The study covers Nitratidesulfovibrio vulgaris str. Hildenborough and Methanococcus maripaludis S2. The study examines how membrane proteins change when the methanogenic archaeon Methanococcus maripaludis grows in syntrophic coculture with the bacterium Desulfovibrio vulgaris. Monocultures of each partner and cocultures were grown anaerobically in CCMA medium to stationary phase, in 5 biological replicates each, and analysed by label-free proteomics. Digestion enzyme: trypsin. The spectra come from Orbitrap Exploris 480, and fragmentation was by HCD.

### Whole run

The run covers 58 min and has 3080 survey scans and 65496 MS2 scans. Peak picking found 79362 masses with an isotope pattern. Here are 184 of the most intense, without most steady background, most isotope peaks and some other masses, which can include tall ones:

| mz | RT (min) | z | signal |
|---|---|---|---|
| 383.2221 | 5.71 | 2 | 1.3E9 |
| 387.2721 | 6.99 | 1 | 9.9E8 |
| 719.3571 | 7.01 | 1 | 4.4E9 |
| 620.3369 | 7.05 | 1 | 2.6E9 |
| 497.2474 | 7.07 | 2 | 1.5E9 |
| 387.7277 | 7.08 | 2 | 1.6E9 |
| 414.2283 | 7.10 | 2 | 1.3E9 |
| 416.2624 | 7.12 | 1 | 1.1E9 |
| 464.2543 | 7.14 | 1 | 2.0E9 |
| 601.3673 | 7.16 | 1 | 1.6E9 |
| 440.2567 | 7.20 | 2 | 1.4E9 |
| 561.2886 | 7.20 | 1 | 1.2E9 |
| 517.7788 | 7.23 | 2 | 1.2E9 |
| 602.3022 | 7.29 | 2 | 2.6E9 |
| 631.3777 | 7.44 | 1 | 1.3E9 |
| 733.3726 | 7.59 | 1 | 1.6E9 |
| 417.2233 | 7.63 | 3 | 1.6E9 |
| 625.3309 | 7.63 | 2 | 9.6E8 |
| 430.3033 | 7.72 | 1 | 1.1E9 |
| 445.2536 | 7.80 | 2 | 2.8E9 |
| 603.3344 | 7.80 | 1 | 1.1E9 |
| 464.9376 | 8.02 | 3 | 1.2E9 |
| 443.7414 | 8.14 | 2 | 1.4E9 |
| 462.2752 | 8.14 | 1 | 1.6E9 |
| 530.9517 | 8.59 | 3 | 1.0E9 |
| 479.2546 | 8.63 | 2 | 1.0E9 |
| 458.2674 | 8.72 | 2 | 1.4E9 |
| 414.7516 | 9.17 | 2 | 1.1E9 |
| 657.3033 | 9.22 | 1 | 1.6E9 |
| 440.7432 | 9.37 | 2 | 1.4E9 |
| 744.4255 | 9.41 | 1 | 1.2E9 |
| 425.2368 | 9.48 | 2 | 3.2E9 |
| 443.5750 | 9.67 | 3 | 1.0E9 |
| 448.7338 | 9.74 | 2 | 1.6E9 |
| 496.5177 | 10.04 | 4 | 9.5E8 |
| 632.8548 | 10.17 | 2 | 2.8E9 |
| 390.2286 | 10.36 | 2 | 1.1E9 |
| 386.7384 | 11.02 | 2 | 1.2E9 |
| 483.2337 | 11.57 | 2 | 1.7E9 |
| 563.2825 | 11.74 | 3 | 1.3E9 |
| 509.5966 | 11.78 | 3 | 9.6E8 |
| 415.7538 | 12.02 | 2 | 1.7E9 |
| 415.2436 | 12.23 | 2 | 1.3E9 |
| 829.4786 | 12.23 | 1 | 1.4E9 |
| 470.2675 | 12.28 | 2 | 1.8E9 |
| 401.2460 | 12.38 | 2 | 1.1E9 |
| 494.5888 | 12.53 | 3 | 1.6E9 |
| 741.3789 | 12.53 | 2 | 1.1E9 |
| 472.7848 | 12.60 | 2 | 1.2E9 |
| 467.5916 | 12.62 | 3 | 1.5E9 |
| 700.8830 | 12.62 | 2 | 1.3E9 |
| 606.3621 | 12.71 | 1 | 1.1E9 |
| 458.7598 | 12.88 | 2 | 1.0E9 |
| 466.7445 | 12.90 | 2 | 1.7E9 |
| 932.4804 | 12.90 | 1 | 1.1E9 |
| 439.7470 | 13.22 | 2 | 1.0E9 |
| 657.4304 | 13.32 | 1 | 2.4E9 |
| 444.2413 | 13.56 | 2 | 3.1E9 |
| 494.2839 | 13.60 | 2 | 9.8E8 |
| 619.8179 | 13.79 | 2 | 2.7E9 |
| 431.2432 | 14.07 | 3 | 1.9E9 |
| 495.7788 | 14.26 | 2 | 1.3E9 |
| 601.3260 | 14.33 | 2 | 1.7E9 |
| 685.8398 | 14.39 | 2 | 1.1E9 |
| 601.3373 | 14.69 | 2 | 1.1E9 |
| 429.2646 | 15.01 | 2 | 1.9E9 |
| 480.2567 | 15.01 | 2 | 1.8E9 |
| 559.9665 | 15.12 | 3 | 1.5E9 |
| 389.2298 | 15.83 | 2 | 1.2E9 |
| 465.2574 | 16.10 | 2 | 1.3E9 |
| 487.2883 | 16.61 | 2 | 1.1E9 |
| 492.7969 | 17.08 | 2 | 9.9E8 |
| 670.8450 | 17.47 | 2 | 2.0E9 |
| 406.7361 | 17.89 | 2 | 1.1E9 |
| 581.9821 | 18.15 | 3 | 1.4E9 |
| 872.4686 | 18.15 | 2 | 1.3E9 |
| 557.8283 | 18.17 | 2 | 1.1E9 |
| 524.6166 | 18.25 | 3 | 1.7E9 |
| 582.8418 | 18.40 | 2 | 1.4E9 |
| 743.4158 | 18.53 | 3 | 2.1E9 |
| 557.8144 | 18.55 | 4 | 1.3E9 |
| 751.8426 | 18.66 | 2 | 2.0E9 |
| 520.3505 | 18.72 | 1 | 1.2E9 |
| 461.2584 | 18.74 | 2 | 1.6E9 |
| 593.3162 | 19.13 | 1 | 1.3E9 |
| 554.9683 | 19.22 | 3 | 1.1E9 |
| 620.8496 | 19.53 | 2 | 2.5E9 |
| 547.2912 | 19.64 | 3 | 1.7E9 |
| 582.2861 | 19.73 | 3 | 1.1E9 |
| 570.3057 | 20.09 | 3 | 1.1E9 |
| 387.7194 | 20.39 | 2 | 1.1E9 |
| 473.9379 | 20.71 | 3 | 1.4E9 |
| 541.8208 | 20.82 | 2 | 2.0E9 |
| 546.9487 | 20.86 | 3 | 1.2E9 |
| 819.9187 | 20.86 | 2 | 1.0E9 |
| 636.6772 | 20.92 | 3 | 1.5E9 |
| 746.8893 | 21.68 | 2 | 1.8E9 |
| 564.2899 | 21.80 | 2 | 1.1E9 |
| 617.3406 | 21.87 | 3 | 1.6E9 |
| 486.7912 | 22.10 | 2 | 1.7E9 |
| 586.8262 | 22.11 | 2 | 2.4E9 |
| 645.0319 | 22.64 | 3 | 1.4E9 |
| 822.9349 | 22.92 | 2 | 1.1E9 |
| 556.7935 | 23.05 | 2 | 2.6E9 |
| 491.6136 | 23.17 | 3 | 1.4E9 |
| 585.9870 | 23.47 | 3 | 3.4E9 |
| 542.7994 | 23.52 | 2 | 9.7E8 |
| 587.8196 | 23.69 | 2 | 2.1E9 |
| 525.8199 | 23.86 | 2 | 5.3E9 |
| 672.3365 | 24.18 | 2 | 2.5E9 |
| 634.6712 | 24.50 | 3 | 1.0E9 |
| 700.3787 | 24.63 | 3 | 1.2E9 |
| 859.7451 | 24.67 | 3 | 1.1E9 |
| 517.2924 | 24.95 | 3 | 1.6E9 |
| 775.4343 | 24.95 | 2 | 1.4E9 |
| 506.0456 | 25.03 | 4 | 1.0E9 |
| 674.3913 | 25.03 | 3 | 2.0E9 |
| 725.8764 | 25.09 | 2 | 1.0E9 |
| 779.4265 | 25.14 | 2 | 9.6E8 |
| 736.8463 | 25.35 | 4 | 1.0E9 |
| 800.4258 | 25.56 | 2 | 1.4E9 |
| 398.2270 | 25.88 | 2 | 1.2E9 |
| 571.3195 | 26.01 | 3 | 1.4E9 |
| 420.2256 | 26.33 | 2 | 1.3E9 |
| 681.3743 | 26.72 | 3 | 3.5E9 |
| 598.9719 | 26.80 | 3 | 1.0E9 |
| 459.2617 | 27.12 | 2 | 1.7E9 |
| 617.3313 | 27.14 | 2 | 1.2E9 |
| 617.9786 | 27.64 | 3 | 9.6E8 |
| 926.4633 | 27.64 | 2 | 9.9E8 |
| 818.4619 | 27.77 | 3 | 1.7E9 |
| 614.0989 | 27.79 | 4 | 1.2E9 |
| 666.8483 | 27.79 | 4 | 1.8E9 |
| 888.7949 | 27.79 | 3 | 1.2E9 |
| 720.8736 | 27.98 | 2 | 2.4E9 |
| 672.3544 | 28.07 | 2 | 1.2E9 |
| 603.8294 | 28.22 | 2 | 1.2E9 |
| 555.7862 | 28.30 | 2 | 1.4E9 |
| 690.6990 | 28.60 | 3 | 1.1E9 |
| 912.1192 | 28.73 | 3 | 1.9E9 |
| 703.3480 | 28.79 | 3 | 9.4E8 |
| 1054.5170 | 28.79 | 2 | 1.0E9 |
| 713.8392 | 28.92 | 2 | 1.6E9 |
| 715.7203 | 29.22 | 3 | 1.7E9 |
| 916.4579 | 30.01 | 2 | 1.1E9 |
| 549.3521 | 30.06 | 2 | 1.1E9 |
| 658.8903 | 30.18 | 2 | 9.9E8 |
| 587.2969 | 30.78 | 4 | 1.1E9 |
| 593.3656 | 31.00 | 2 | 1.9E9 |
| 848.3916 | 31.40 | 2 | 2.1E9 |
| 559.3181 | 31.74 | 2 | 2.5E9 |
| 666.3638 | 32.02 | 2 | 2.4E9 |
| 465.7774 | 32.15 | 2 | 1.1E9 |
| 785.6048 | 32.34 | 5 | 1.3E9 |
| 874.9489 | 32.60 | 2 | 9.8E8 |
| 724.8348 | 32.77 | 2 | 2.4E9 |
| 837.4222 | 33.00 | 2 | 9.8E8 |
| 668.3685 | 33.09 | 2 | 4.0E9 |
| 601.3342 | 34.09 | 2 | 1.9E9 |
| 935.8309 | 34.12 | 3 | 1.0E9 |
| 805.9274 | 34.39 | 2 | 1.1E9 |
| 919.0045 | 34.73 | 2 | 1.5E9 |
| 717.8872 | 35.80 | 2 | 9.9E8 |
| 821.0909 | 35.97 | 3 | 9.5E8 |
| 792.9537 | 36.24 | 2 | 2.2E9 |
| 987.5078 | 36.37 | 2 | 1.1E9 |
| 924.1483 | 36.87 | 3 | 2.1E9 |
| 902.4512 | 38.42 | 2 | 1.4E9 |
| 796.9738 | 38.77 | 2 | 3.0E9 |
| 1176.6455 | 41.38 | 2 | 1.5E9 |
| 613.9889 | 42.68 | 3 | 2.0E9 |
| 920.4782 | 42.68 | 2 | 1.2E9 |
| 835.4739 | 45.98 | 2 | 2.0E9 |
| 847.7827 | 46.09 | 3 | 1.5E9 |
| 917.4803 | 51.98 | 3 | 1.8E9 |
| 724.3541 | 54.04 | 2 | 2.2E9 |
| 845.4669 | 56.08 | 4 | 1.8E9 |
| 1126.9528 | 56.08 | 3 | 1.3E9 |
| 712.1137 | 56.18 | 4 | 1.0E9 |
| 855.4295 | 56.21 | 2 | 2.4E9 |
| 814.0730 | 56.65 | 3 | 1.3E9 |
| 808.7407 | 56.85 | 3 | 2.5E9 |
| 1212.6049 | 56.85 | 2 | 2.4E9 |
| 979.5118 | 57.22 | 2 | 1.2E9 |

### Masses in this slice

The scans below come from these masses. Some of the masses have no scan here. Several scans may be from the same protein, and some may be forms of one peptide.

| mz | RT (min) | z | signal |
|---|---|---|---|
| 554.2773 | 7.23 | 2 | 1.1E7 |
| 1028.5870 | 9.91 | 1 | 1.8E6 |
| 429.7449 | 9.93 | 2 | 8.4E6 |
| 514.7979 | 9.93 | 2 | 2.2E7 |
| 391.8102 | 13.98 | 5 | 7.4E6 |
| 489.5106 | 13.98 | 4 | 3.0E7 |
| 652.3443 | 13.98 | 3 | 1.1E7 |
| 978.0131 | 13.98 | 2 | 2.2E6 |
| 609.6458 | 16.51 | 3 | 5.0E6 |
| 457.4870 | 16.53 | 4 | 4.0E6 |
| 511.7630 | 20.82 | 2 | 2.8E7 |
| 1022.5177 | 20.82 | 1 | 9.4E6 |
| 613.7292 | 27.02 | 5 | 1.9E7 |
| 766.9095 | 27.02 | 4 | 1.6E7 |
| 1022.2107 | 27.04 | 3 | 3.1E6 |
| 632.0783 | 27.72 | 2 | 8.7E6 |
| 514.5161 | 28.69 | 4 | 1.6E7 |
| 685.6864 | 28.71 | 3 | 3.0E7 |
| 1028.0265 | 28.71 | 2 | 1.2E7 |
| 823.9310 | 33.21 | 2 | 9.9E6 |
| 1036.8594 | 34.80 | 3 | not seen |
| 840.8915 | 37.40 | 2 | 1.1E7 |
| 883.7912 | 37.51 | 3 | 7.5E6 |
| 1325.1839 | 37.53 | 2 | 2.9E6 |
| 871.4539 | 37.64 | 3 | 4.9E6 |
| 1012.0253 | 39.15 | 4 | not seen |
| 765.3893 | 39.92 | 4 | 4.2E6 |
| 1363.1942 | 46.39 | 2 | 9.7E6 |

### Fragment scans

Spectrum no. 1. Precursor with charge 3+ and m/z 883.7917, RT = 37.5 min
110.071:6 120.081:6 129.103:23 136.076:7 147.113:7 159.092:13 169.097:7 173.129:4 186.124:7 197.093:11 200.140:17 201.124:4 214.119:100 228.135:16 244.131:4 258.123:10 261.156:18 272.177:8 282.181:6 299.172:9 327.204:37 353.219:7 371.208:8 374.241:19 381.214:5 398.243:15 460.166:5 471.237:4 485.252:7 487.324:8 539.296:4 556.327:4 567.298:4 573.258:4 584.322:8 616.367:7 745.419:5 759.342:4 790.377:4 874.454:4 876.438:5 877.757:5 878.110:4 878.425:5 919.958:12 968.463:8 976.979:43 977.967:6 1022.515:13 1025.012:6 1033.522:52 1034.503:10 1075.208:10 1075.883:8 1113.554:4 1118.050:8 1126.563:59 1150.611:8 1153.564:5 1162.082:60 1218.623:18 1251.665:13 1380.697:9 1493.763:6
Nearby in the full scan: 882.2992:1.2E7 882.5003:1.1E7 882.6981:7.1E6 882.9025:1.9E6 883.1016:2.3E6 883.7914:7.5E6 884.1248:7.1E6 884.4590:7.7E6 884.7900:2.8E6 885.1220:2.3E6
Possible sequences:
1. VNIAWINSEELETKNYEEILNK | confident, 99%
From: CTP synthase (pyrG, Q6LYU4)
Annotated peaks: y1-H2O+ (129.10), immonium Y (136.08), y1+ (147.11), immonium W (159.09), a2+ (186.12), b2-NH3+ (197.09), internal-NI-CO (200.14), b2+ (214.12), internal-NI (228.14), y2-NH3+ (244.13), internal-AW (258.12), y2+ (261.16), internal-NIA (299.17), b3+ (327.20), internal-IAW (371.21), y3+ (374.24), b4-NH3+ (381.21), b4+ (398.24), internal-NSEE (460.17), internal-NIAW (485.25), y4+ (487.32), a5+ (556.33), b5-NH3+ (567.30), b5+ (584.32), y5+ (616.37), y6+ (745.42), y14++ (876.44), parent-NH3+++ (878.11), y15++ (919.96), y16-NH3++ (968.46), y16++ (976.98), y8+ (1022.52), y17-NH3++ (1025.01), y17++ (1033.52), y18-NH3++ (1118.05), y18++ (1126.56), y9+ (1150.61), y19-NH3++ (1153.56), y19++ (1162.08), y20++ (1218.62), y10+ (1251.67), y11+ (1380.70)

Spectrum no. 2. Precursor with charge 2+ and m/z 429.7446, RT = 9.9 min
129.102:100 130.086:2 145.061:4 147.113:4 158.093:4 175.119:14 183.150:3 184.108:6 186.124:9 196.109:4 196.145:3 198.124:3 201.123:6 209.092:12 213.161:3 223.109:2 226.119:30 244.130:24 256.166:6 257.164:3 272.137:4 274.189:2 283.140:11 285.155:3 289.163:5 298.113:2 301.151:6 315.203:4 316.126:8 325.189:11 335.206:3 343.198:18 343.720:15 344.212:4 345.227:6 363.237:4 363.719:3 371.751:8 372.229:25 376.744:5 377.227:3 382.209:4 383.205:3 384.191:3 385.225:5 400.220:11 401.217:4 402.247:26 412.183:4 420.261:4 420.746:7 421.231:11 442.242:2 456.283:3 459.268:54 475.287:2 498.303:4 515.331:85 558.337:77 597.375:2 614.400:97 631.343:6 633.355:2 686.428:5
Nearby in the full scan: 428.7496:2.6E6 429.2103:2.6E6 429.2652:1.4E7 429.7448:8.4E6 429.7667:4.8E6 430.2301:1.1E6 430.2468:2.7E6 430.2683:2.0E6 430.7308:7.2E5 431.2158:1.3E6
Possible sequences:
1. DGKVNAVR | confident, 99%
From: CTP synthase (pyrG, Q6LYU4)
Annotated peaks: a2+ (145.06), y1-NH3+ (158.09), y1+ (175.12), y2-NH3+ (257.16), y2+ (274.19), b3-H2O+ (283.14), internal-VNA (285.16), b3+ (301.15), y6-NH3++ (335.21), y6++ (343.72), y3+ (345.23), y7-NH3++ (363.72), y7++ (372.23), b4-H2O+ (382.21), b4+ (400.22), parent-NH3++ (421.23), y4-NH3+ (442.24), y4+ (459.27), y5+ (558.34), y6+ (686.43)

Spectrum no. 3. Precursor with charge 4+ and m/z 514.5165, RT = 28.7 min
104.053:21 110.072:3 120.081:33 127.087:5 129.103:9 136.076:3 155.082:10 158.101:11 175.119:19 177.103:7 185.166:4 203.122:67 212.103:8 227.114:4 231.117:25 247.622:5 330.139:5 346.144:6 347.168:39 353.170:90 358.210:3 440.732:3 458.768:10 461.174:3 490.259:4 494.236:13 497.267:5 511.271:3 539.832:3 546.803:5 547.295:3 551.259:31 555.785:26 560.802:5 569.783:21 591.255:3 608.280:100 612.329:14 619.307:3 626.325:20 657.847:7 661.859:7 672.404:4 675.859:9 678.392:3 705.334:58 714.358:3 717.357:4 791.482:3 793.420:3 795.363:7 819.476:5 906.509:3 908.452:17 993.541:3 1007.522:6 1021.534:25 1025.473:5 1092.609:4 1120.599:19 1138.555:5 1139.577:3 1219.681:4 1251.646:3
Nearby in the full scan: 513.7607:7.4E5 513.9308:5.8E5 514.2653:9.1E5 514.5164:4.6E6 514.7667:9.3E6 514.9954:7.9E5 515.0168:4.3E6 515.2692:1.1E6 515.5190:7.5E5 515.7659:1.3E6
Possible sequences:
1. MVDDEKLHGILVPGGFGDR | confident, 99%
From: CTP synthase (pyrG, Q6LYU4)
Annotated peaks: immonium M (104.05), immonium H (110.07), immonium F (120.08), internal-PG-CO (127.09), internal-PG (155.08), y1+ (175.12), a2+ (203.12), internal-PGG (212.10), b2+ (231.12), y4++ (247.62), y3-NH3+ (330.14), b3+ (346.14), y3+ (347.17), y7++ (353.17), b4+ (461.17), y4+ (494.24), y5+ (551.26), b10++ (569.78), y6-NH3+ (591.26), y6+ (608.28), b11++ (626.33), b12++ (675.86), y7+ (705.33), b9+ (1025.47), b10+ (1138.56), b11+ (1251.65)

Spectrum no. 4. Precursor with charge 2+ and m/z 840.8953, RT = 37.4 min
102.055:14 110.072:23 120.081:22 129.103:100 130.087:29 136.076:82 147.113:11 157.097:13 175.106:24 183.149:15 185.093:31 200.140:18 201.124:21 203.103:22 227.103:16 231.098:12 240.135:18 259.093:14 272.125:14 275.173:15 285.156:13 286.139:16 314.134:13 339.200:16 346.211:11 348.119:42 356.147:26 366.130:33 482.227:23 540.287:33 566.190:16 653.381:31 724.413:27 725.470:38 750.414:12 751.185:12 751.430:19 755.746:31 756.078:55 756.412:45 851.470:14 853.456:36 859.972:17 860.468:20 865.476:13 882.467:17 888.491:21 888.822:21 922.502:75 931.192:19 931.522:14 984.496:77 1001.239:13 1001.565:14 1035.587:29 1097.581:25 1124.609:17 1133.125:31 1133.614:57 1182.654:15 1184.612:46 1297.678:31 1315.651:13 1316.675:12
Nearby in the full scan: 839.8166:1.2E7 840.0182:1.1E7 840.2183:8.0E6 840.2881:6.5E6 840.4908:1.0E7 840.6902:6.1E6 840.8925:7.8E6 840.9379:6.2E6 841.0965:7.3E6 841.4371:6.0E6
Possible sequences:
1. DSYMSIMEALGHAGAK | confident, 99%
From: CTP synthase (pyrG, Q6LYU4)
Annotated peaks: immonium E (102.06), immonium H (110.07), y1-H2O+ (129.10), y1-NH3+ (130.09), immonium Y (136.08), y1+ (147.11), y2-H2O+ (200.14), y2-NH3+ (201.12), y3+ (275.17), y4+ (346.21), b3-H2O+ (348.12), b3+ (366.13), y6+ (540.29), b5-H2O+ (566.19), y7+ (653.38), y8+ (724.41), y9+ (853.46), y10+ (984.50), y11+ (1097.58), y12+ (1184.61), y13+ (1315.65)

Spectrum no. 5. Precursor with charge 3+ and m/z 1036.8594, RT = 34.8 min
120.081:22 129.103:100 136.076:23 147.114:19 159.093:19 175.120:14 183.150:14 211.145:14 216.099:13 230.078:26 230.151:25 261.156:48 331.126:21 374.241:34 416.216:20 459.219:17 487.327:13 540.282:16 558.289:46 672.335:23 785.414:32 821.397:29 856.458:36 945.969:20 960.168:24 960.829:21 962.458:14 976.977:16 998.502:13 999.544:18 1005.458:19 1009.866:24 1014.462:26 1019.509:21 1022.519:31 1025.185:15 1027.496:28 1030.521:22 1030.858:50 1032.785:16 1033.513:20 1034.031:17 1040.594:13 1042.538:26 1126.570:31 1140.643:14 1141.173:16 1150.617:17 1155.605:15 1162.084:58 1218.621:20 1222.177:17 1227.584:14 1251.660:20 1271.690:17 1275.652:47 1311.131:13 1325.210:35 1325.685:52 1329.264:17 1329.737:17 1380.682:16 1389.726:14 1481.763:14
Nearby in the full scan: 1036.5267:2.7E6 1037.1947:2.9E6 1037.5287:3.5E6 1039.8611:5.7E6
Possible sequences:
1. NDTKVNIAWINSEELETKNYEEILNK picked at isotope +1 | probable, 90%
Annotated peaks: y1-H2O+ (129.10), immonium Y (136.08), y1+ (147.11), immonium W (159.09), b2+ (230.08), internal-TK (230.15), y2+ (261.16), b3+ (331.13), y3+ (374.24), b4+ (459.22), y4+ (487.33), b5-H2O+ (540.28), b5+ (558.29), b6+ (672.34), b7+ (785.41), b8+ (856.46), y24+++ (960.17), y16++ (976.98), y8+ (1022.52), parent-H2O+++ (1030.52), parent-NH3+++ (1030.86), y17++ (1033.51), b9+ (1042.54), y18++ (1126.57), y9+ (1150.62), b10+ (1155.61), y19++ (1162.08), y20++ (1218.62), y10+ (1251.66), y21++ (1275.65), b22++ (1311.13), y11+ (1380.68)

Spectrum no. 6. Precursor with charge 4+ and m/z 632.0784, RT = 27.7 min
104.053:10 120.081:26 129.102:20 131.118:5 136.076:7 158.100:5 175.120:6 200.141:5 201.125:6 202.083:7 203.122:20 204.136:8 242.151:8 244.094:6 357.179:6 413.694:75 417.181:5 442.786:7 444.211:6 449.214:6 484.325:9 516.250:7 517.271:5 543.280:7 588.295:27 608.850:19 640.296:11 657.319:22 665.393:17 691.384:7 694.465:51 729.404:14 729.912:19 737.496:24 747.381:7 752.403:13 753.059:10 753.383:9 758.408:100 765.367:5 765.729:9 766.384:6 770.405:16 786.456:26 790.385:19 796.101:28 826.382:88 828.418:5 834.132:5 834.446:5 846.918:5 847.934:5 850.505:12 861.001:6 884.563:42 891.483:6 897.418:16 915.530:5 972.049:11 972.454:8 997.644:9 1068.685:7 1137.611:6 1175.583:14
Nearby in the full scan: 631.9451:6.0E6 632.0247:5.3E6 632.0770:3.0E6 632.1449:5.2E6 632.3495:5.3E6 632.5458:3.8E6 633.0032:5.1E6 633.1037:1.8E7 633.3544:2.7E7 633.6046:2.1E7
Possible sequences: none found
Several fragments fit a peptide of similar m/z: IQDSVNLISNENEKIEIGGRHDPIIVPR/5 at m/z 631.95, with y1+ (175.12), b2+ (242.15), b3+ (357.18), b4+ (444.21), y4+ (484.33), b5+ (543.28), b6+ (657.32), y6+ (694.47), b7+ (770.41)

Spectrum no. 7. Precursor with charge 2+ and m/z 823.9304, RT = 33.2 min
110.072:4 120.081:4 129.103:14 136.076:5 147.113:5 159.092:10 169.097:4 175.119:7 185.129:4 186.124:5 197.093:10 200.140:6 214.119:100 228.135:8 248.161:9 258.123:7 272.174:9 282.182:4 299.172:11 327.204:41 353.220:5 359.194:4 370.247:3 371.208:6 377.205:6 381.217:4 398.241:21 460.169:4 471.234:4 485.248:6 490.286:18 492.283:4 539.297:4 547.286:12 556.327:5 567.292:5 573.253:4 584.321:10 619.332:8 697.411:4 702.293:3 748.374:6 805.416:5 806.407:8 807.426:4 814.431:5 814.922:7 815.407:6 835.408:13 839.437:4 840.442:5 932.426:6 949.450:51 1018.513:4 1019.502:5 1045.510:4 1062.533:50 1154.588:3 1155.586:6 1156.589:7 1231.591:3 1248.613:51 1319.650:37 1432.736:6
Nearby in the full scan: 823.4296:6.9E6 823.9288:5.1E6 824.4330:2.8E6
Possible sequences:
1. VNIAWINSEELETK picked at isotope +1 | confident, 99%
From: CTP synthase (pyrG, Q6LYU4)
Annotated peaks: y1-H2O+ (129.10), y1+ (147.11), immonium W (159.09), internal-IA (185.13), a2+ (186.12), b2-NH3+ (197.09), internal-NI-CO (200.14), b2+ (214.12), internal-NI (228.14), y2+ (248.16), internal-AW (258.12), internal-NIA (299.17), b3+ (327.20), y3-H2O+ (359.19), a4+ (370.25), internal-IAW (371.21), y3+ (377.21), b4-NH3+ (381.22), b4+ (398.24), internal-NSEE (460.17), y4+ (490.29), a5+ (556.33), b5-NH3+ (567.29), b5+ (584.32), y5+ (619.33), b6+ (697.41), y6+ (748.37), parent-NH3++ (814.92), y7+ (835.41), y8-NH3+ (932.43), y8+ (949.45), y9-NH3+ (1045.51), y9+ (1062.53), y10-NH3+ (1231.59), y10+ (1248.61), y11+ (1319.65), y12+ (1432.74)

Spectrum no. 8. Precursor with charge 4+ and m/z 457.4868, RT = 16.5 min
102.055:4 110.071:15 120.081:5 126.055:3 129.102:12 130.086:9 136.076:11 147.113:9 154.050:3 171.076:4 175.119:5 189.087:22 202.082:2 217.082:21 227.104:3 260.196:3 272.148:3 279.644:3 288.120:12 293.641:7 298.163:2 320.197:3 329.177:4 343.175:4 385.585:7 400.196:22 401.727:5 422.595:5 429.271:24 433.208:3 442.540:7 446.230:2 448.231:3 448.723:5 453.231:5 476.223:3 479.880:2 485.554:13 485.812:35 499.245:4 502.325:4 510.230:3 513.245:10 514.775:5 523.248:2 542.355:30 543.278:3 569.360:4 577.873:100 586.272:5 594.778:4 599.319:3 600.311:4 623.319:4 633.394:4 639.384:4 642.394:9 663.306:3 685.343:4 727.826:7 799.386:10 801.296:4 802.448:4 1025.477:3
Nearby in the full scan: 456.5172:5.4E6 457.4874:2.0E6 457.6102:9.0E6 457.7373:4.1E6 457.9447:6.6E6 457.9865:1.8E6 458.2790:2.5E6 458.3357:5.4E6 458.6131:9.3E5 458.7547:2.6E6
Possible sequences:
1. HRYEVNPEYHEILK | confident, 99%
From: CTP synthase (pyrG, Q6LYU4)
Annotated peaks: immonium E (102.06), immonium H (110.07), y1-H2O+ (129.10), y1-NH3+ (130.09), immonium Y (136.08), y1+ (147.11), y2+ (260.20), b4++ (293.64), y5++ (320.20), b5++ (343.18), b6++ (400.20), y6++ (401.73), b10+++ (442.54), b7++ (448.72), parent-NH3++++ (453.23), b11+++ (485.55), y4+ (502.33), b8++ (513.25), y8++ (514.78), b12+++ (523.25), b4+ (586.27), b9++ (594.78), y5+ (639.38), b10++ (663.31), b5+ (685.34), b11++ (727.83), b6+ (799.39), y6+ (802.45), b8+ (1025.48)

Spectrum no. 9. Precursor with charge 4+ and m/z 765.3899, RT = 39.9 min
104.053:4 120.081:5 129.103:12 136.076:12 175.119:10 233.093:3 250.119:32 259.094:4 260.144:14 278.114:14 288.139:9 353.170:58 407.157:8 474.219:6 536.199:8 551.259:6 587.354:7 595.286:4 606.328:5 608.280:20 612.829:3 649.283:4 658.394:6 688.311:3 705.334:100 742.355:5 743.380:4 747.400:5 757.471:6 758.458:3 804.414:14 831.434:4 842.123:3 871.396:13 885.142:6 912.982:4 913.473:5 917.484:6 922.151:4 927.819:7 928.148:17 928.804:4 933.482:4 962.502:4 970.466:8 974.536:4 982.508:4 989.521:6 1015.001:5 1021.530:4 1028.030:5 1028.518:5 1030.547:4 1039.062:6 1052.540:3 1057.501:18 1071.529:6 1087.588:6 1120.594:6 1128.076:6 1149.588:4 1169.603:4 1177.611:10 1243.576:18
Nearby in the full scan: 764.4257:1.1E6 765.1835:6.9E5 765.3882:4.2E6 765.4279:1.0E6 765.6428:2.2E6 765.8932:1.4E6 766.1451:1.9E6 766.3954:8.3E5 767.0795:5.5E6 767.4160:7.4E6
Compared with scan 3, this peptide measures about 1003.49 Da heavier. Recurring here: scan 3's y1+, y5+, y6+, y7+ and y7++. Moved by the same mass, divided by the ion's charge: that scan's b10++ to 1071.53 (b18++ here), b11++ to 1128.08 (b19++ here), b12++ to 1177.61 (b20++ here).
Possible sequences:
1. NYEEILNKMVDDEKLHGILVPGGFGDR | confident, 99%
From: CTP synthase (pyrG, Q6LYU4)
Annotated peaks: immonium M (104.05), immonium F (120.08), immonium Y (136.08), y1+ (175.12), a2+ (250.12), internal-EE (259.09), internal-KM (260.14), b2+ (278.11), y7++ (353.17), b3+ (407.16), b4+ (536.20), y5+ (551.26), y6+ (608.28), y12++ (612.83), b5+ (649.28), y7-NH3+ (688.31), y7+ (705.33), y9+ (917.48), y25+++ (927.82), y25+++ isotope (928.15), y18++ (962.50), b17++ (1015.00), y19++ (1028.03), b18++ (1071.53), y11+ (1087.59), b19++ (1128.08), b20++ (1177.61)

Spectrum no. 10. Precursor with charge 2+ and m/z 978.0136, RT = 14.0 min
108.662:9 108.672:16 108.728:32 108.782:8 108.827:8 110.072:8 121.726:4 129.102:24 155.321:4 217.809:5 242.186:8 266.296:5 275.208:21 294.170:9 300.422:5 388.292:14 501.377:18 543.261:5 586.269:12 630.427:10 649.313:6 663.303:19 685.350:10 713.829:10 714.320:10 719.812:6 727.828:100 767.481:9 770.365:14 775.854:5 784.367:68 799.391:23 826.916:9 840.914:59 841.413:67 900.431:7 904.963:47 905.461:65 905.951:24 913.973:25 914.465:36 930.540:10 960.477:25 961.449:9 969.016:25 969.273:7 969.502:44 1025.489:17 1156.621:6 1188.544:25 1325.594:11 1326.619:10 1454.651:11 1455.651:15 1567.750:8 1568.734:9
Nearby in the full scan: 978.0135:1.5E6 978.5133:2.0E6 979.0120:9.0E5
Against scan 8, this peptide measures about 128.09 Da heavier. The peaks in common include that scan's b4+, b5+, b6+, b8+, b10++ and b11++. Moved by the same mass: scan 8's y1+ to 275.21 (y2+ here), y2+ to 388.29 (y3+ here), y4+ to 630.43 (y5+ here), y5+ to 767.48 (y6+ here), y6+ to 930.54 (y7+ here).
Possible sequences:
1. HRYEVNPEYHEILKK | confident, 99%
From: CTP synthase (pyrG, Q6LYU4)
Annotated peaks: immonium H (110.07), y1-H2O+ (129.10), internal-LK (242.19), y2+ (275.21), b2+ (294.17), y3+ (388.29), y4+ (501.38), internal-YHEI (543.26), b4+ (586.27), y5+ (630.43), b10++ (663.30), b5+ (685.35), b11++ (727.83), y6+ (767.48), b12-NH3++ (775.85), b12++ (784.37), b6+ (799.39), b13++ (840.91), b13++ isotope (841.41), b14++ (904.96), b14++ isotope (905.46), y7+ (930.54), parent-H2O++ (969.02), parent-NH3++ (969.50), b8+ (1025.49), y9+ (1156.62), b9+ (1188.54), b10+ (1325.59), b11+ (1454.65), b11+ isotope (1455.65), b12+ (1567.75)

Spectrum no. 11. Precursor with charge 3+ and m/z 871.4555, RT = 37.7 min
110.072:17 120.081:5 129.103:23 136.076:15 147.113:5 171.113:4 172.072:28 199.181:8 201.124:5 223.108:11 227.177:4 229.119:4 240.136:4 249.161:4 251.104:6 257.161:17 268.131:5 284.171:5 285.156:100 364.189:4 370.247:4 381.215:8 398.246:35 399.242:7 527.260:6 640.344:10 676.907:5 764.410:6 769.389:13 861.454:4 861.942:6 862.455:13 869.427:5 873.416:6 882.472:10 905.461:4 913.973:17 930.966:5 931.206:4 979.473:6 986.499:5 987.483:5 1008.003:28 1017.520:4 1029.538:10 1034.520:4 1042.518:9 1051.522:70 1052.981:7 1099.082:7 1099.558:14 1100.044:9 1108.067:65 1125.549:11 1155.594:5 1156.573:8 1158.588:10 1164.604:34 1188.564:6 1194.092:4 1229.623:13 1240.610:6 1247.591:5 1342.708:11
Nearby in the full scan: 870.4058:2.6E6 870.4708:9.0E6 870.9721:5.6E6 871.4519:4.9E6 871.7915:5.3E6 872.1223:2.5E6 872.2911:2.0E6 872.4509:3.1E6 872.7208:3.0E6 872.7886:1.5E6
Possible sequences:
1. NGLIISGMSPDGKLAEFIELENHK | confident, 99%
From: CTP synthase (pyrG, Q6LYU4)
Annotated peaks: immonium H (110.07), immonium F (120.08), y1-H2O+ (129.10), y1+ (147.11), internal-GL (171.11), b2+ (172.07), internal-LI-CO (199.18), internal-IS (201.12), internal-LI (227.18), a3+ (257.16), b3-NH3+ (268.13), y2+ (284.17), b3+ (285.16), a4+ (370.25), b4-NH3+ (381.22), b4+ (398.25), y4+ (527.26), y5+ (640.34), y13++ (764.41), y6+ (769.39), y15-H2O++ (861.45), y15-NH3++ (861.94), y7+ (882.47), y16-NH3++ (905.46), y16++ (913.97), y18++ (1008.00), y8+ (1029.54), y19-H2O++ (1042.52), y19++ (1051.52), b21-H2O++ (1099.08), b21-NH3++ (1099.56), b21++ (1108.07), y21-H2O++ (1155.59), b22-NH3++ (1156.57), y9+ (1158.59), y21++ (1164.60), y10+ (1229.62), y11+ (1342.71)

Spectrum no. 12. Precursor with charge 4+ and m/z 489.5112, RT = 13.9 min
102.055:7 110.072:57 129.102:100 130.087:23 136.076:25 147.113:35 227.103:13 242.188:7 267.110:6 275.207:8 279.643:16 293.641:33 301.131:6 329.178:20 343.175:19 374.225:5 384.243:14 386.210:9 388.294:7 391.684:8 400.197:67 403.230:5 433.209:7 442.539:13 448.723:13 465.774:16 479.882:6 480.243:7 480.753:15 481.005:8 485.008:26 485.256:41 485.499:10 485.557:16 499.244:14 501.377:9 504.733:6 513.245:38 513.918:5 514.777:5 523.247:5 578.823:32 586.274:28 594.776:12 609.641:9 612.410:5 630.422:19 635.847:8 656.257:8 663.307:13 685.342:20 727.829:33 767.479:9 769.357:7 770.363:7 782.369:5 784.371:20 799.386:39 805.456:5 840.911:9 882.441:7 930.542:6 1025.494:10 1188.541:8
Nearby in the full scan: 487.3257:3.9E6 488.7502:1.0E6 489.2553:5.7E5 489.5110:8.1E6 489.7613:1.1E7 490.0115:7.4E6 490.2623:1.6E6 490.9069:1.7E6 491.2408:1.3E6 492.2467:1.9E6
The same neutral mass as scan 10, at another charge and at about the same time. The peaks in common include that scan's b12++, b13++, y2+, y3+, y4+, y5+, y6+ and y7+.
Possible sequences:
1. HRYEVNPEYHEILKK | confident, 99%
From: CTP synthase (pyrG, Q6LYU4)
Annotated peaks: immonium E (102.06), immonium H (110.07), y1-H2O+ (129.10), y1-NH3+ (130.09), immonium Y (136.08), y1+ (147.11), internal-PE (227.10), internal-LK (242.19), internal-HE (267.11), y2+ (275.21), b4++ (293.64), internal-YH (301.13), b5++ (343.18), y6++ (384.24), y3+ (388.29), b6-NH3++ (391.68), b6++ (400.20), b10+++ (442.54), b7++ (448.72), y7++ (465.77), parent-H2O++++ (485.01), parent-NH3++++ (485.26), b11+++ (485.56), y4+ (501.38), b8-NH3++ (504.73), b8++ (513.25), b12+++ (523.25), y9++ (578.82), b4+ (586.27), b9++ (594.78), y5-H2O+ (612.41), y5+ (630.42), y10++ (635.85), b10++ (663.31), b5+ (685.34), b11++ (727.83), y6+ (767.48), internal-PEYHEI (769.36), b12++ (784.37), b6+ (799.39), b13++ (840.91), y7+ (930.54), b9+ (1188.54)

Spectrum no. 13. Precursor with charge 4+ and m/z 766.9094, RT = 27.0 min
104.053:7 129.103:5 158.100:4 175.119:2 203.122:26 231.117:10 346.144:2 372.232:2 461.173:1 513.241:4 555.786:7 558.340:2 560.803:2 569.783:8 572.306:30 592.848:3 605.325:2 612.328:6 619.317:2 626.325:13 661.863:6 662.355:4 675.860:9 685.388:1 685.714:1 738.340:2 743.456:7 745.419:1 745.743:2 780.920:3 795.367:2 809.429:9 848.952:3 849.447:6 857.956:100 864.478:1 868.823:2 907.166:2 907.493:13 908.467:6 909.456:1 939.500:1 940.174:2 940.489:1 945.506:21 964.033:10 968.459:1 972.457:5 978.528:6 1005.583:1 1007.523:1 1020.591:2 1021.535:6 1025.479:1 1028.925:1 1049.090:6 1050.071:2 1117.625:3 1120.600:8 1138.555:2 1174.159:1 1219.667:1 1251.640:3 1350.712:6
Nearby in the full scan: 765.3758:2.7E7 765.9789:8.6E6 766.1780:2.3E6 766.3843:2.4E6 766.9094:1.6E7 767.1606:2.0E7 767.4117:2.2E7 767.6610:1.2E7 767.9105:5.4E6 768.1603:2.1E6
Compared with scan 3, this peptide measures about 1009.57 Da heavier. Recurring here: that scan's b4+, b9+, b10+, b10++, b11+, b11++, b12++ and y1+. Moved by the same mass, divided by the ion's charge: scan 3's y7++ to 857.96 (y17++ here).
Possible sequences:
1. MVDDEKLHGILVPGGFGDRGIDGKVNAVR | confident, 99%
From: CTP synthase (pyrG, Q6LYU4)
Annotated peaks: immonium M (104.05), y1+ (175.12), a2+ (203.12), b2+ (231.12), b3+ (346.14), y7++ (372.23), b4+ (461.17), b9++ (513.24), y5+ (558.34), b10++ (569.78), y17+++ (572.31), y11++ (592.85), y18+++ (605.33), b11++ (626.33), b12++ (675.86), y7+ (743.46), y22+++ (745.42), y15++ (780.92), y16++ (809.43), y17-H2O++ (848.95), y17-NH3++ (849.45), y17++ (857.96), y25+++ (868.82), y26+++ (907.17), y18++ (907.49), y27+++ (945.51), y19++ (964.03), b8+ (968.46), y28+++ (978.53), b9+ (1025.48), y21++ (1049.09), y22++ (1117.63), b10+ (1138.56), y23++ (1174.16), b11+ (1251.64), b12+ (1350.71)

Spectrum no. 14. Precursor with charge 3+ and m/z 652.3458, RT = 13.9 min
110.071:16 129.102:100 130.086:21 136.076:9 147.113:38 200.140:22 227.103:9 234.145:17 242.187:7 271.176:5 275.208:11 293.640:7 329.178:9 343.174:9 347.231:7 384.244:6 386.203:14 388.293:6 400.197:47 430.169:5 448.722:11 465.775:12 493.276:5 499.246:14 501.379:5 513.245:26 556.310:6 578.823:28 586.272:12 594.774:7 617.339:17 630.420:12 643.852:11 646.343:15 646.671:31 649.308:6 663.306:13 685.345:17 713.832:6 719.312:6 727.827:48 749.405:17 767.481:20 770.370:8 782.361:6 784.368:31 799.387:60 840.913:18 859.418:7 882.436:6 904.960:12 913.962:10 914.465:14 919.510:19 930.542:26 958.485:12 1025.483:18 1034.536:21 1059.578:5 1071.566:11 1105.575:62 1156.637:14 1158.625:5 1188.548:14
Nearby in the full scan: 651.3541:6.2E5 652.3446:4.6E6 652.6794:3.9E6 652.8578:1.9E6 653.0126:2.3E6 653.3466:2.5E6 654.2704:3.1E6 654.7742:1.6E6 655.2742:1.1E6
Same neutral mass as scan 12, in a different charge state and at about the same time. Shared peaks include that scan's y3+, y4+, y5+, y6+, y6++, y7+, y7++ and y9++.
Possible sequences:
1. HRYEVNPEYHEILKK | confident, 99%
From: CTP synthase (pyrG, Q6LYU4)
Annotated peaks: immonium H (110.07), y1-H2O+ (129.10), y1-NH3+ (130.09), immonium Y (136.08), y1+ (147.11), internal-PE (227.10), internal-LK (242.19), y2+ (275.21), b4++ (293.64), b5++ (343.17), y6++ (384.24), y3+ (388.29), b6++ (400.20), b7++ (448.72), y7++ (465.78), internal-HEIL (493.28), y4+ (501.38), b8++ (513.25), y9++ (578.82), b4+ (586.27), b9++ (594.77), y5+ (630.42), parent-H2O+++ (646.34), parent-NH3+++ (646.67), b10++ (663.31), b5+ (685.35), b11-NH3++ (719.31), b11++ (727.83), y6+ (767.48), b6-NH3+ (782.36), b12++ (784.37), b6+ (799.39), b13++ (840.91), b14++ (904.96), y7+ (930.54), b8+ (1025.48), y8+ (1059.58), y9+ (1156.64), b9+ (1188.55)

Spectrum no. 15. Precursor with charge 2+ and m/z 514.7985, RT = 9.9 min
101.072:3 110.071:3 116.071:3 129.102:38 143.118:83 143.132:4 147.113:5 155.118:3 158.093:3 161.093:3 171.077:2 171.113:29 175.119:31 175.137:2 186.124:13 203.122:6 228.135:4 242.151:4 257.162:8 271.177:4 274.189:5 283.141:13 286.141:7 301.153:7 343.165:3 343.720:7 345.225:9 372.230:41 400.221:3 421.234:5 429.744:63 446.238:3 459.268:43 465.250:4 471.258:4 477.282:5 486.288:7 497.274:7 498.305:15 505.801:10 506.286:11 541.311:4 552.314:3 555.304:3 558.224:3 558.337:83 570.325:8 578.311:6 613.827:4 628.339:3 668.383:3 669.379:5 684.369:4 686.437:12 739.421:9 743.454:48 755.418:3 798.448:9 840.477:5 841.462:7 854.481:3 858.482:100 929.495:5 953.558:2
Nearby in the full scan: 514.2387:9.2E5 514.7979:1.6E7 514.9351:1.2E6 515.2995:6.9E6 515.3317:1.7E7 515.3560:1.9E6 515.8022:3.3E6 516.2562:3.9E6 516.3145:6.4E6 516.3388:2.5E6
Relative to scan 2, this peptide measures about 170.11 Da heavier. The two peak together, so the shorter may have broken off the longer in the ion source. Shared peaks include that scan's y1+, y2+, y3+, y4+, y5+, y6+, y6++ and y7++. Shifted by that mass: scan 2's b3+ to 471.26 (b5+ here), b4+ to 570.33 (b6+ here).
Possible sequences:
1. GIDGKVNAVR | confident, 99%
From: CTP synthase (pyrG, Q6LYU4)
Annotated peaks: a2+ (143.12), y1-NH3+ (158.09), b2+ (171.11), y1+ (175.12), internal-GK (186.12), y2-NH3+ (257.16), y2+ (274.19), b3+ (286.14), internal-DGK (301.15), b4+ (343.17), y6++ (343.72), y3+ (345.23), y7++ (372.23), internal-DGKV (400.22), y8-NH3++ (421.23), y8++ (429.74), y4+ (459.27), b5+ (471.26), y9-H2O++ (477.28), y9++ (486.29), parent-NH3++ (506.29), y5-NH3+ (541.31), b6-H2O+ (552.31), y5+ (558.34), b6+ (570.33), b7+ (684.37), y6+ (686.44), y7+ (743.45), y8-H2O+ (840.48), y8-NH3+ (841.46), b9+ (854.48), y8+ (858.48), y9-H2O+ (953.56)

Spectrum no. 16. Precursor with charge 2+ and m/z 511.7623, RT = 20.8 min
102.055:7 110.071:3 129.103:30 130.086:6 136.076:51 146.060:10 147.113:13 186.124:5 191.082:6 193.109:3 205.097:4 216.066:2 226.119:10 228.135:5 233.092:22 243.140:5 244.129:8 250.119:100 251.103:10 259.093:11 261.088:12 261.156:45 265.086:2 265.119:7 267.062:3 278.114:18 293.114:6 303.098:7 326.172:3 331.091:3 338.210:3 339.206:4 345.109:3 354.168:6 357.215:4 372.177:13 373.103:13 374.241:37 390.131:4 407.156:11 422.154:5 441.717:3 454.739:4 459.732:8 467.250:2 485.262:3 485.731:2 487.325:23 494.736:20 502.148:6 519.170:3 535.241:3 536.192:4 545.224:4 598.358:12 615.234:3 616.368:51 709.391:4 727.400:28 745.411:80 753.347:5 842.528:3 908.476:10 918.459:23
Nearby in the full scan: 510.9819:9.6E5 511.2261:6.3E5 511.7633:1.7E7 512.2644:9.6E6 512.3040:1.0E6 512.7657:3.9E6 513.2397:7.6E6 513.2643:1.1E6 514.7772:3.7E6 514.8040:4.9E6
Against scan 1, this peptide measures about 1626.84 Da lighter. The peaks in common include scan 1's y1+, y2+, y3+, y4+, y5+ and y6+.
Possible sequences:
1. NYEEILNK | confident, 99%
From: CTP synthase (pyrG, Q6LYU4)
Annotated peaks: immonium E (102.06), y1-H2O+ (129.10), y1-NH3+ (130.09), immonium Y (136.08), y1+ (147.11), internal-LN (228.14), y2-NH3+ (244.13), a2+ (250.12), internal-EE (259.09), b2-NH3+ (261.09), y2+ (261.16), internal-YE-CO (265.12), b2+ (278.11), internal-YE (293.11), internal-EEI-H2O (354.17), y3-NH3+ (357.22), internal-EEI (372.18), y3+ (374.24), b3-NH3+ (390.13), b3+ (407.16), internal-YEE (422.15), y7++ (454.74), internal-EEIL (485.26), y4+ (487.33), b4-NH3+ (519.17), internal-YEEI (535.24), y5-H2O+ (598.36), y5+ (616.37), y6-H2O+ (727.40), y6+ (745.41), y7+ (908.48)

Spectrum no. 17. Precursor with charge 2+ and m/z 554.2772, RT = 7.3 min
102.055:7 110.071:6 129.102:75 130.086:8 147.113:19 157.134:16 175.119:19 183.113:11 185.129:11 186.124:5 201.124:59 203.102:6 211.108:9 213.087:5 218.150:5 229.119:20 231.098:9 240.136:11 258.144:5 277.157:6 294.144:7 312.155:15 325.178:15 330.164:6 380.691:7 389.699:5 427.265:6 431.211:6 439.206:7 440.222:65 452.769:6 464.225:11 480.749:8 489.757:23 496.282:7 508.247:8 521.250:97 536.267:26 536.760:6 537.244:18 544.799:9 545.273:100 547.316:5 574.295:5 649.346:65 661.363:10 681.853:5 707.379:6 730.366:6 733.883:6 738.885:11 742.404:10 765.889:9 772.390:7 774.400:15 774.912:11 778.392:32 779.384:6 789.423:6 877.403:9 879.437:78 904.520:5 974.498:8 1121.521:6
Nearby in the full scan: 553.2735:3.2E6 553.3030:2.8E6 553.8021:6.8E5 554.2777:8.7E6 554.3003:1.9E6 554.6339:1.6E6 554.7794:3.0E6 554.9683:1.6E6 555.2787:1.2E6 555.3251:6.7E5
Possible sequences:
1. EVTEKGGTMR | confident, 99%
From: CTP synthase (pyrG, Q6LYU4)
Annotated peaks: a1+ (102.06), y1+ (175.12), internal-KG (186.12), a2+ (201.12), internal-TE-CO (203.10), b2-H2O+ (211.11), internal-TE-H2O (213.09), b2+ (229.12), internal-TE (231.10), internal-EK-H2O (240.14), internal-EK (258.14), b3-H2O+ (312.16), y6++ (325.18), b3+ (330.16), y7-H2O++ (380.69), y7++ (389.70), y8++ (440.22), y4+ (464.23), y9-H2O++ (480.75), y9++ (489.76), y5+ (521.25), parent-H2O++ (545.27), y6+ (649.35), y7+ (778.39), y8+ (879.44)

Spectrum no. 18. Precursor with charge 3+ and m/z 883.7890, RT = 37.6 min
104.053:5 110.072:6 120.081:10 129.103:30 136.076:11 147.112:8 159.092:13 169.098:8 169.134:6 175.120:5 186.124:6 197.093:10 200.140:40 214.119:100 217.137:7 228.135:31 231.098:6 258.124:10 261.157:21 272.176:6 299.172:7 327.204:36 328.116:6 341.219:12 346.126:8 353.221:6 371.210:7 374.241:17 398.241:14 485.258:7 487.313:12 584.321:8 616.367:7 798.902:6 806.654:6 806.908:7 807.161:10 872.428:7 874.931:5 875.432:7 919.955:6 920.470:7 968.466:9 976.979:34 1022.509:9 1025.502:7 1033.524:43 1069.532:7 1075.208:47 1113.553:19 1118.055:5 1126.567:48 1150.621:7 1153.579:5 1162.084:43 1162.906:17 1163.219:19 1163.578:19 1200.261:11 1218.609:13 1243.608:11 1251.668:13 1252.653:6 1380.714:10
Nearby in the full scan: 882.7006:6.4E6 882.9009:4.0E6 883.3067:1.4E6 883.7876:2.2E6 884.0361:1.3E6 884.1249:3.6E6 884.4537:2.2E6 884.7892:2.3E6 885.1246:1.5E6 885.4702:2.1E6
Same precursor as scan 1 and at about the same time. Recurring here: that scan's y10+, y11+, y15++, y16++, y17++, y18++, y19++ and y20++.
Possible sequences:
1. VNIAWINSEELETKNYEEILNK | confident, 99%
From: CTP synthase (pyrG, Q6LYU4)
Annotated peaks: y1-H2O+ (129.10), immonium Y (136.08), y1+ (147.11), immonium W (159.09), a2+ (186.12), b2-NH3+ (197.09), internal-NI-CO (200.14), b2+ (214.12), internal-NI (228.14), internal-ET (231.10), internal-AW (258.12), y2+ (261.16), internal-NIA (299.17), b3+ (327.20), internal-SEE-H2O (328.12), internal-ILN (341.22), internal-SEE (346.13), internal-IAW (371.21), y3+ (374.24), b4+ (398.24), b5+ (584.32), y5+ (616.37), y15++ (919.96), y16-NH3++ (968.47), y16++ (976.98), y8+ (1022.51), y17++ (1033.52), y18-NH3++ (1118.06), y18++ (1126.57), y9+ (1150.62), y19-NH3++ (1153.58), y19++ (1162.08), y20++ (1218.61), b21-NH3++ (1243.61), y10+ (1251.67), y11+ (1380.71)

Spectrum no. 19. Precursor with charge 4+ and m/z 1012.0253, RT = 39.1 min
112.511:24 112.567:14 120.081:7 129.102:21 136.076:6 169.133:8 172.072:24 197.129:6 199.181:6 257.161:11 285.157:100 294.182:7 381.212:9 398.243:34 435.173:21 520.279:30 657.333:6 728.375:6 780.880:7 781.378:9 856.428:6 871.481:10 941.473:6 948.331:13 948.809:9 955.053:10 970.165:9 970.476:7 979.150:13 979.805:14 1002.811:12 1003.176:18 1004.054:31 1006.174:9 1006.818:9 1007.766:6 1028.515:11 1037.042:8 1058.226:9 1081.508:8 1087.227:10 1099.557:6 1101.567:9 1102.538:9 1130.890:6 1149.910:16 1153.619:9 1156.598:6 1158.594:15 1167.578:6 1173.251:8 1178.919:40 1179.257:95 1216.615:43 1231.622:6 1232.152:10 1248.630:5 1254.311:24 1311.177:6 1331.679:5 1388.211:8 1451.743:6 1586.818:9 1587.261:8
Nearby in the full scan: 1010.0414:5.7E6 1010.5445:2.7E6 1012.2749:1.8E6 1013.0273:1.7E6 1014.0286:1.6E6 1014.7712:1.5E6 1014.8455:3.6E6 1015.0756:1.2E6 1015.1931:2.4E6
Compared with scan 11, this peptide measures about 1432.73 Da heavier. Recurring here: scan 11's b2+, b3+ and b4+.
Possible sequences:
1. NGLIISGMSPDGKLAEFIELENHKYFIATQAHPEFK | confident, 99%
From: CTP synthase (pyrG, Q6LYU4)
Annotated peaks: immonium F (120.08), y1-H2O+ (129.10), immonium Y (136.08), b2+ (172.07), a3+ (257.16), b3+ (285.16), y2+ (294.18), y10+++ (381.21), b4+ (398.24), y4+ (520.28), y5+ (657.33), y6+ (728.38), y7+ (856.43), parent-NH3++++ (1007.77), y9+ (1028.52), y17++ (1037.04), y27+++ (1058.23), y28+++ (1087.23), b21-NH3++ (1099.56), y18++ (1101.57), y29+++ (1130.89), y30+++ (1149.91), b22-NH3++ (1156.60), y31+++ (1178.92), y31+++ isotope (1179.26), y32+++ (1216.62), y20++ (1231.62), y33+++ (1254.31), y22++ (1331.68), y23++ (1388.21), y12+ (1451.74), y27++ (1586.82)

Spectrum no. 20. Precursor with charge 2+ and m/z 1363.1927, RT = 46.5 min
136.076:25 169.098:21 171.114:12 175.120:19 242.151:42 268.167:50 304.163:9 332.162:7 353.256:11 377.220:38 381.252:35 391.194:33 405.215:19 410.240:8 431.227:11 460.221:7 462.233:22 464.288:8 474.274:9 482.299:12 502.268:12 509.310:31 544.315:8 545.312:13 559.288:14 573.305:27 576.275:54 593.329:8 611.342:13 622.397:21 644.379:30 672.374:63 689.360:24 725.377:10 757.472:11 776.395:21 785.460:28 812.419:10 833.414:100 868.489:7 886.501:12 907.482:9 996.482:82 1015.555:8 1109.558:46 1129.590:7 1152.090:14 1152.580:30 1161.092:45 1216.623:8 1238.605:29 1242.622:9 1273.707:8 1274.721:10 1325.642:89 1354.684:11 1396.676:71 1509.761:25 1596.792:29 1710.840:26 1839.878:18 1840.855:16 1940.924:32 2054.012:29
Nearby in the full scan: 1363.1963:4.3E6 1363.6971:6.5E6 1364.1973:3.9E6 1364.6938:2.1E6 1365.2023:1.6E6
Possible sequences:
1. LGAYPAVLTENSLASELYGSINASER | confident, 99%
From: CTP synthase (pyrG, Q6LYU4)
Annotated peaks: immonium Y (136.08), internal-PA (169.10), b2+ (171.11), y1+ (175.12), b3+ (242.15), internal-PAV (268.17), y2+ (304.16), internal-AYP (332.16), a4+ (377.22), internal-PAVL (381.25), y3+ (391.19), b4+ (405.22), y4+ (462.23), a5+ (474.27), internal-PAVLT (482.30), b5+ (502.27), a6+ (545.31), b6+ (573.31), y5+ (576.28), internal-PAVLTE (611.34), a7+ (644.38), b7+ (672.37), y6+ (689.36), y7+ (776.40), b8+ (785.46), y8+ (833.41), b9-H2O+ (868.49), b9+ (886.50), y9+ (996.48), b10+ (1015.56), y10+ (1109.56), b11+ (1129.59), y22-H2O++ (1152.09), y22-NH3++ (1152.58), y22++ (1161.09), b12+ (1216.62), y11+ (1238.61), y23++ (1242.62), y12+ (1325.64), parent-NH3++ (1354.68), y13+ (1396.68), y14+ (1509.76), y15+ (1596.79), y16+ (1710.84), y17+ (1839.88), y18+ (1940.92), y19+ (2054.01)

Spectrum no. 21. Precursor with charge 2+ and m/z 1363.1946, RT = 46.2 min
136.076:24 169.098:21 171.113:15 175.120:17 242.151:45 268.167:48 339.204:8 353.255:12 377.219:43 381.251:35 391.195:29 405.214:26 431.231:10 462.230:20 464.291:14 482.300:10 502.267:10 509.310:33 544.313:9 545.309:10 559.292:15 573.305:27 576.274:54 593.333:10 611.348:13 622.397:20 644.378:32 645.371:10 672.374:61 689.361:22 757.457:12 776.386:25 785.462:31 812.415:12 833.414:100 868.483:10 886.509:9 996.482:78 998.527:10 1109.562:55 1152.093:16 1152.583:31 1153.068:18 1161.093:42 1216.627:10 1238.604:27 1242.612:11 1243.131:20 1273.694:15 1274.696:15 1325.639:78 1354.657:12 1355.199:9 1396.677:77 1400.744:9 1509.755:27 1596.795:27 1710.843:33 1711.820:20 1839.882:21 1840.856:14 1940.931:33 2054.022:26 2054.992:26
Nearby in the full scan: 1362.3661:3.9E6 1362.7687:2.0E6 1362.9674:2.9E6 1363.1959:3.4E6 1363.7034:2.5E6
The same precursor as scan 20 and at about the same time. The peaks in common include that scan's y14+, y15+, y16+, y17+, y18+, y19+, y22++ and y23++.
Possible sequences:
1. LGAYPAVLTENSLASELYGSINASER | confident, 99%
From: CTP synthase (pyrG, Q6LYU4)
Annotated peaks: immonium Y (136.08), internal-PA (169.10), b2+ (171.11), y1+ (175.12), b3+ (242.15), internal-PAV (268.17), a4+ (377.22), internal-PAVL (381.25), y3+ (391.20), b4+ (405.21), internal-YPAV (431.23), y4+ (462.23), internal-PAVLT (482.30), b5+ (502.27), a6+ (545.31), b6+ (573.31), y5+ (576.27), a7+ (644.38), b7+ (672.37), y6+ (689.36), y7+ (776.39), b8+ (785.46), y8+ (833.41), b9+ (886.51), y9+ (996.48), y10+ (1109.56), y22-H2O++ (1152.09), y22-NH3++ (1152.58), y22++ (1161.09), b12+ (1216.63), y11+ (1238.60), y23++ (1242.61), y12+ (1325.64), y13+ (1396.68), b14+ (1400.74), y14+ (1509.76), y15+ (1596.80), y16+ (1710.84), y17+ (1839.88), y18+ (1940.93), y19+ (2054.02)

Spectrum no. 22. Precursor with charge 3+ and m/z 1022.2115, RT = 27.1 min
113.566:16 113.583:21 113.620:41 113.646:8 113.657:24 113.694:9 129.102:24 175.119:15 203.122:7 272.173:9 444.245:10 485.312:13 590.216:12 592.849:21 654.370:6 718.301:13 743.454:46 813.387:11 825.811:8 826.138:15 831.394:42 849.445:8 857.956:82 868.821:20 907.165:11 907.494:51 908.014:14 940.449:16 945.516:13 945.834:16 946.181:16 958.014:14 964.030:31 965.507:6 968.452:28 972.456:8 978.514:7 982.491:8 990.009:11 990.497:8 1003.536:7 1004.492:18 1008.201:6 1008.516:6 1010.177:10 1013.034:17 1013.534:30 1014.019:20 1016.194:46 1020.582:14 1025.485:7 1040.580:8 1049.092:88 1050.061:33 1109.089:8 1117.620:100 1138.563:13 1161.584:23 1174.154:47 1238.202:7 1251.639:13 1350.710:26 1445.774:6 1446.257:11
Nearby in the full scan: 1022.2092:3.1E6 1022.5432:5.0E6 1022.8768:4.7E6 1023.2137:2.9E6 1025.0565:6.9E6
Same neutral mass as scan 13, at another charge and at about the same time. The peaks in common include that scan's y11++, y17++, y18++, y19++, y21++, y22++, y23++ and y26+++.
Possible sequences:
1. MVDDEKLHGILVPGGFGDRGIDGKVNAVR | probable, 90%
From: CTP synthase (pyrG, Q6LYU4)
Annotated peaks: y1+ (175.12), a2+ (203.12), b5+ (590.22), y11++ (592.85), b6+ (718.30), y7+ (743.45), b7-H2O+ (813.39), b7+ (831.39), y17-NH3++ (849.45), y17++ (857.96), y26+++ (907.17), y18++ (907.49), y19++ (964.03), b8+ (968.45), parent-H2O+++ (1016.19), y20++ (1020.58), b9+ (1025.49), y21-NH3++ (1040.58), y21++ (1049.09), y22-NH3++ (1109.09), y22++ (1117.62), b10+ (1138.56), b22++ (1161.58), y23++ (1174.15), y24++ (1238.20), b11+ (1251.64), b12+ (1350.71)

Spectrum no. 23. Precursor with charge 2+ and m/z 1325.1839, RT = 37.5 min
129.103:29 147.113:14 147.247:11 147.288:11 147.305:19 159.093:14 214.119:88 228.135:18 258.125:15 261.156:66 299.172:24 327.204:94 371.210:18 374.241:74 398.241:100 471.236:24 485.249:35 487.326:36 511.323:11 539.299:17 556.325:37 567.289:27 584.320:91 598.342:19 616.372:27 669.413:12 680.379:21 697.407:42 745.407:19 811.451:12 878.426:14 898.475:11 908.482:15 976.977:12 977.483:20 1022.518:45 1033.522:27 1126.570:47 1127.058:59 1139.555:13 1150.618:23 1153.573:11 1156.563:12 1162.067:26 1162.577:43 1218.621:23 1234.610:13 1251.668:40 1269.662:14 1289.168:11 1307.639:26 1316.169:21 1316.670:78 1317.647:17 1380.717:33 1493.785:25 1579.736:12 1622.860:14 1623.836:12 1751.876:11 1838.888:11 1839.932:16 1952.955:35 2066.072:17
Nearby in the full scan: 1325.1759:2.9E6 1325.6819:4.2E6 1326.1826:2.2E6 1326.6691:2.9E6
The same neutral mass as scan 1, at another charge and at about the same time. The peaks in common include that scan's y9+, y10+, y11+, y16++, y17++, y18++, y19++ and y20++.
Possible sequences:
1. VNIAWINSEELETKNYEEILNK | confident, 99%
From: CTP synthase (pyrG, Q6LYU4)
Annotated peaks: y1-H2O+ (129.10), y1+ (147.11), immonium W (159.09), b2+ (214.12), internal-NI (228.14), internal-AW (258.13), y2+ (261.16), internal-NIA (299.17), b3+ (327.20), internal-IAW (371.21), y3+ (374.24), b4+ (398.24), internal-NIAW (485.25), y4+ (487.33), a5+ (556.33), b5-NH3+ (567.29), b5+ (584.32), y5+ (616.37), a6+ (669.41), b6-NH3+ (680.38), b6+ (697.41), y6+ (745.41), b7+ (811.45), b8+ (898.48), y7+ (908.48), y16++ (976.98), y16++ isotope (977.48), y8+ (1022.52), y17++ (1033.52), y18++ (1126.57), b10-NH3+ (1139.56), y9+ (1150.62), y19-NH3++ (1153.57), b10+ (1156.56), y19++ (1162.07), y19++ isotope (1162.58), y20++ (1218.62), y10+ (1251.67), b11+ (1269.66), parent-H2O++ (1316.17), parent-NH3++ (1316.67), y11+ (1380.72), y12+ (1493.79), y14+ (1751.88), y15+ (1838.89), y16+ (1952.96)

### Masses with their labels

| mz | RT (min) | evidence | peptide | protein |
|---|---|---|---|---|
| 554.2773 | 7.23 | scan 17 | EVTEKGGTMR | pyrG |
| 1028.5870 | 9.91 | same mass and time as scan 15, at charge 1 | GIDGKVNAVR | pyrG |
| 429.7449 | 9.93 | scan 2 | DGKVNAVR | pyrG |
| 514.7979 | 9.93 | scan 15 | GIDGKVNAVR | pyrG |
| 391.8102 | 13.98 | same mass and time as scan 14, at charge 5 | HRYEVNPEYHEILKK | pyrG |
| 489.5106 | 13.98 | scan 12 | HRYEVNPEYHEILKK | pyrG |
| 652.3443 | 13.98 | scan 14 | HRYEVNPEYHEILKK | pyrG |
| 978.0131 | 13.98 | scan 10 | HRYEVNPEYHEILKK | pyrG |
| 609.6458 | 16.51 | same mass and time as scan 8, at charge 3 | HRYEVNPEYHEILK | pyrG |
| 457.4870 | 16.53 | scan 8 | HRYEVNPEYHEILK | pyrG |
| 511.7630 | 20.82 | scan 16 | NYEEILNK | pyrG |
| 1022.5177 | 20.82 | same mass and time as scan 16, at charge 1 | NYEEILNK | pyrG |
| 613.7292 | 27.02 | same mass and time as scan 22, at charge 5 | MVDDEKLHGILVPGGFGDRGIDGKVNAVR | pyrG |
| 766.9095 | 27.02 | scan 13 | MVDDEKLHGILVPGGFGDRGIDGKVNAVR | pyrG |
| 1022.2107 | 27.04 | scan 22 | MVDDEKLHGILVPGGFGDRGIDGKVNAVR | pyrG |
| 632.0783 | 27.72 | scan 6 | unlabelled | - |
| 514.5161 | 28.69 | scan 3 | MVDDEKLHGILVPGGFGDR | pyrG |
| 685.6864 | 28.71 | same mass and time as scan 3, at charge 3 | MVDDEKLHGILVPGGFGDR | pyrG |
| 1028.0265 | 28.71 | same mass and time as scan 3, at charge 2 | MVDDEKLHGILVPGGFGDR | pyrG |
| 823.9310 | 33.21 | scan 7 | VNIAWINSEELETK picked at isotope +1 | pyrG |
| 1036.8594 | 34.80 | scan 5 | NDTKVNIAWINSEELETKNYEEILNK picked at isotope +1 | - |
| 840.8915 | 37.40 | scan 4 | DSYMSIMEALGHAGAK | pyrG |
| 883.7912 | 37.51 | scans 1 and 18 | VNIAWINSEELETKNYEEILNK | pyrG |
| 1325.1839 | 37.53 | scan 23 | VNIAWINSEELETKNYEEILNK | pyrG |
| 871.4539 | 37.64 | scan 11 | NGLIISGMSPDGKLAEFIELENHK | pyrG |
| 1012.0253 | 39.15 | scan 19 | NGLIISGMSPDGKLAEFIELENHKYFIATQAHPEFK | pyrG |
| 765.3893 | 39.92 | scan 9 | NYEEILNKMVDDEKLHGILVPGGFGDR | pyrG |
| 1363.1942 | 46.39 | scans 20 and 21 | LGAYPAVLTENSLASELYGSINASER | pyrG |

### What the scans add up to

- Scans 1, 2, 3, 4, 7, 8, 9, 10, 11, 12, 13, 14, 15, 16, 17, 18, 19, 20, 21, 22 and 23: 15 peptides of CTP synthase (pyrG, Q6LYU4). These scans cover residues 301-316, 321-371, 425-460 and 463-513 of its 533 residues.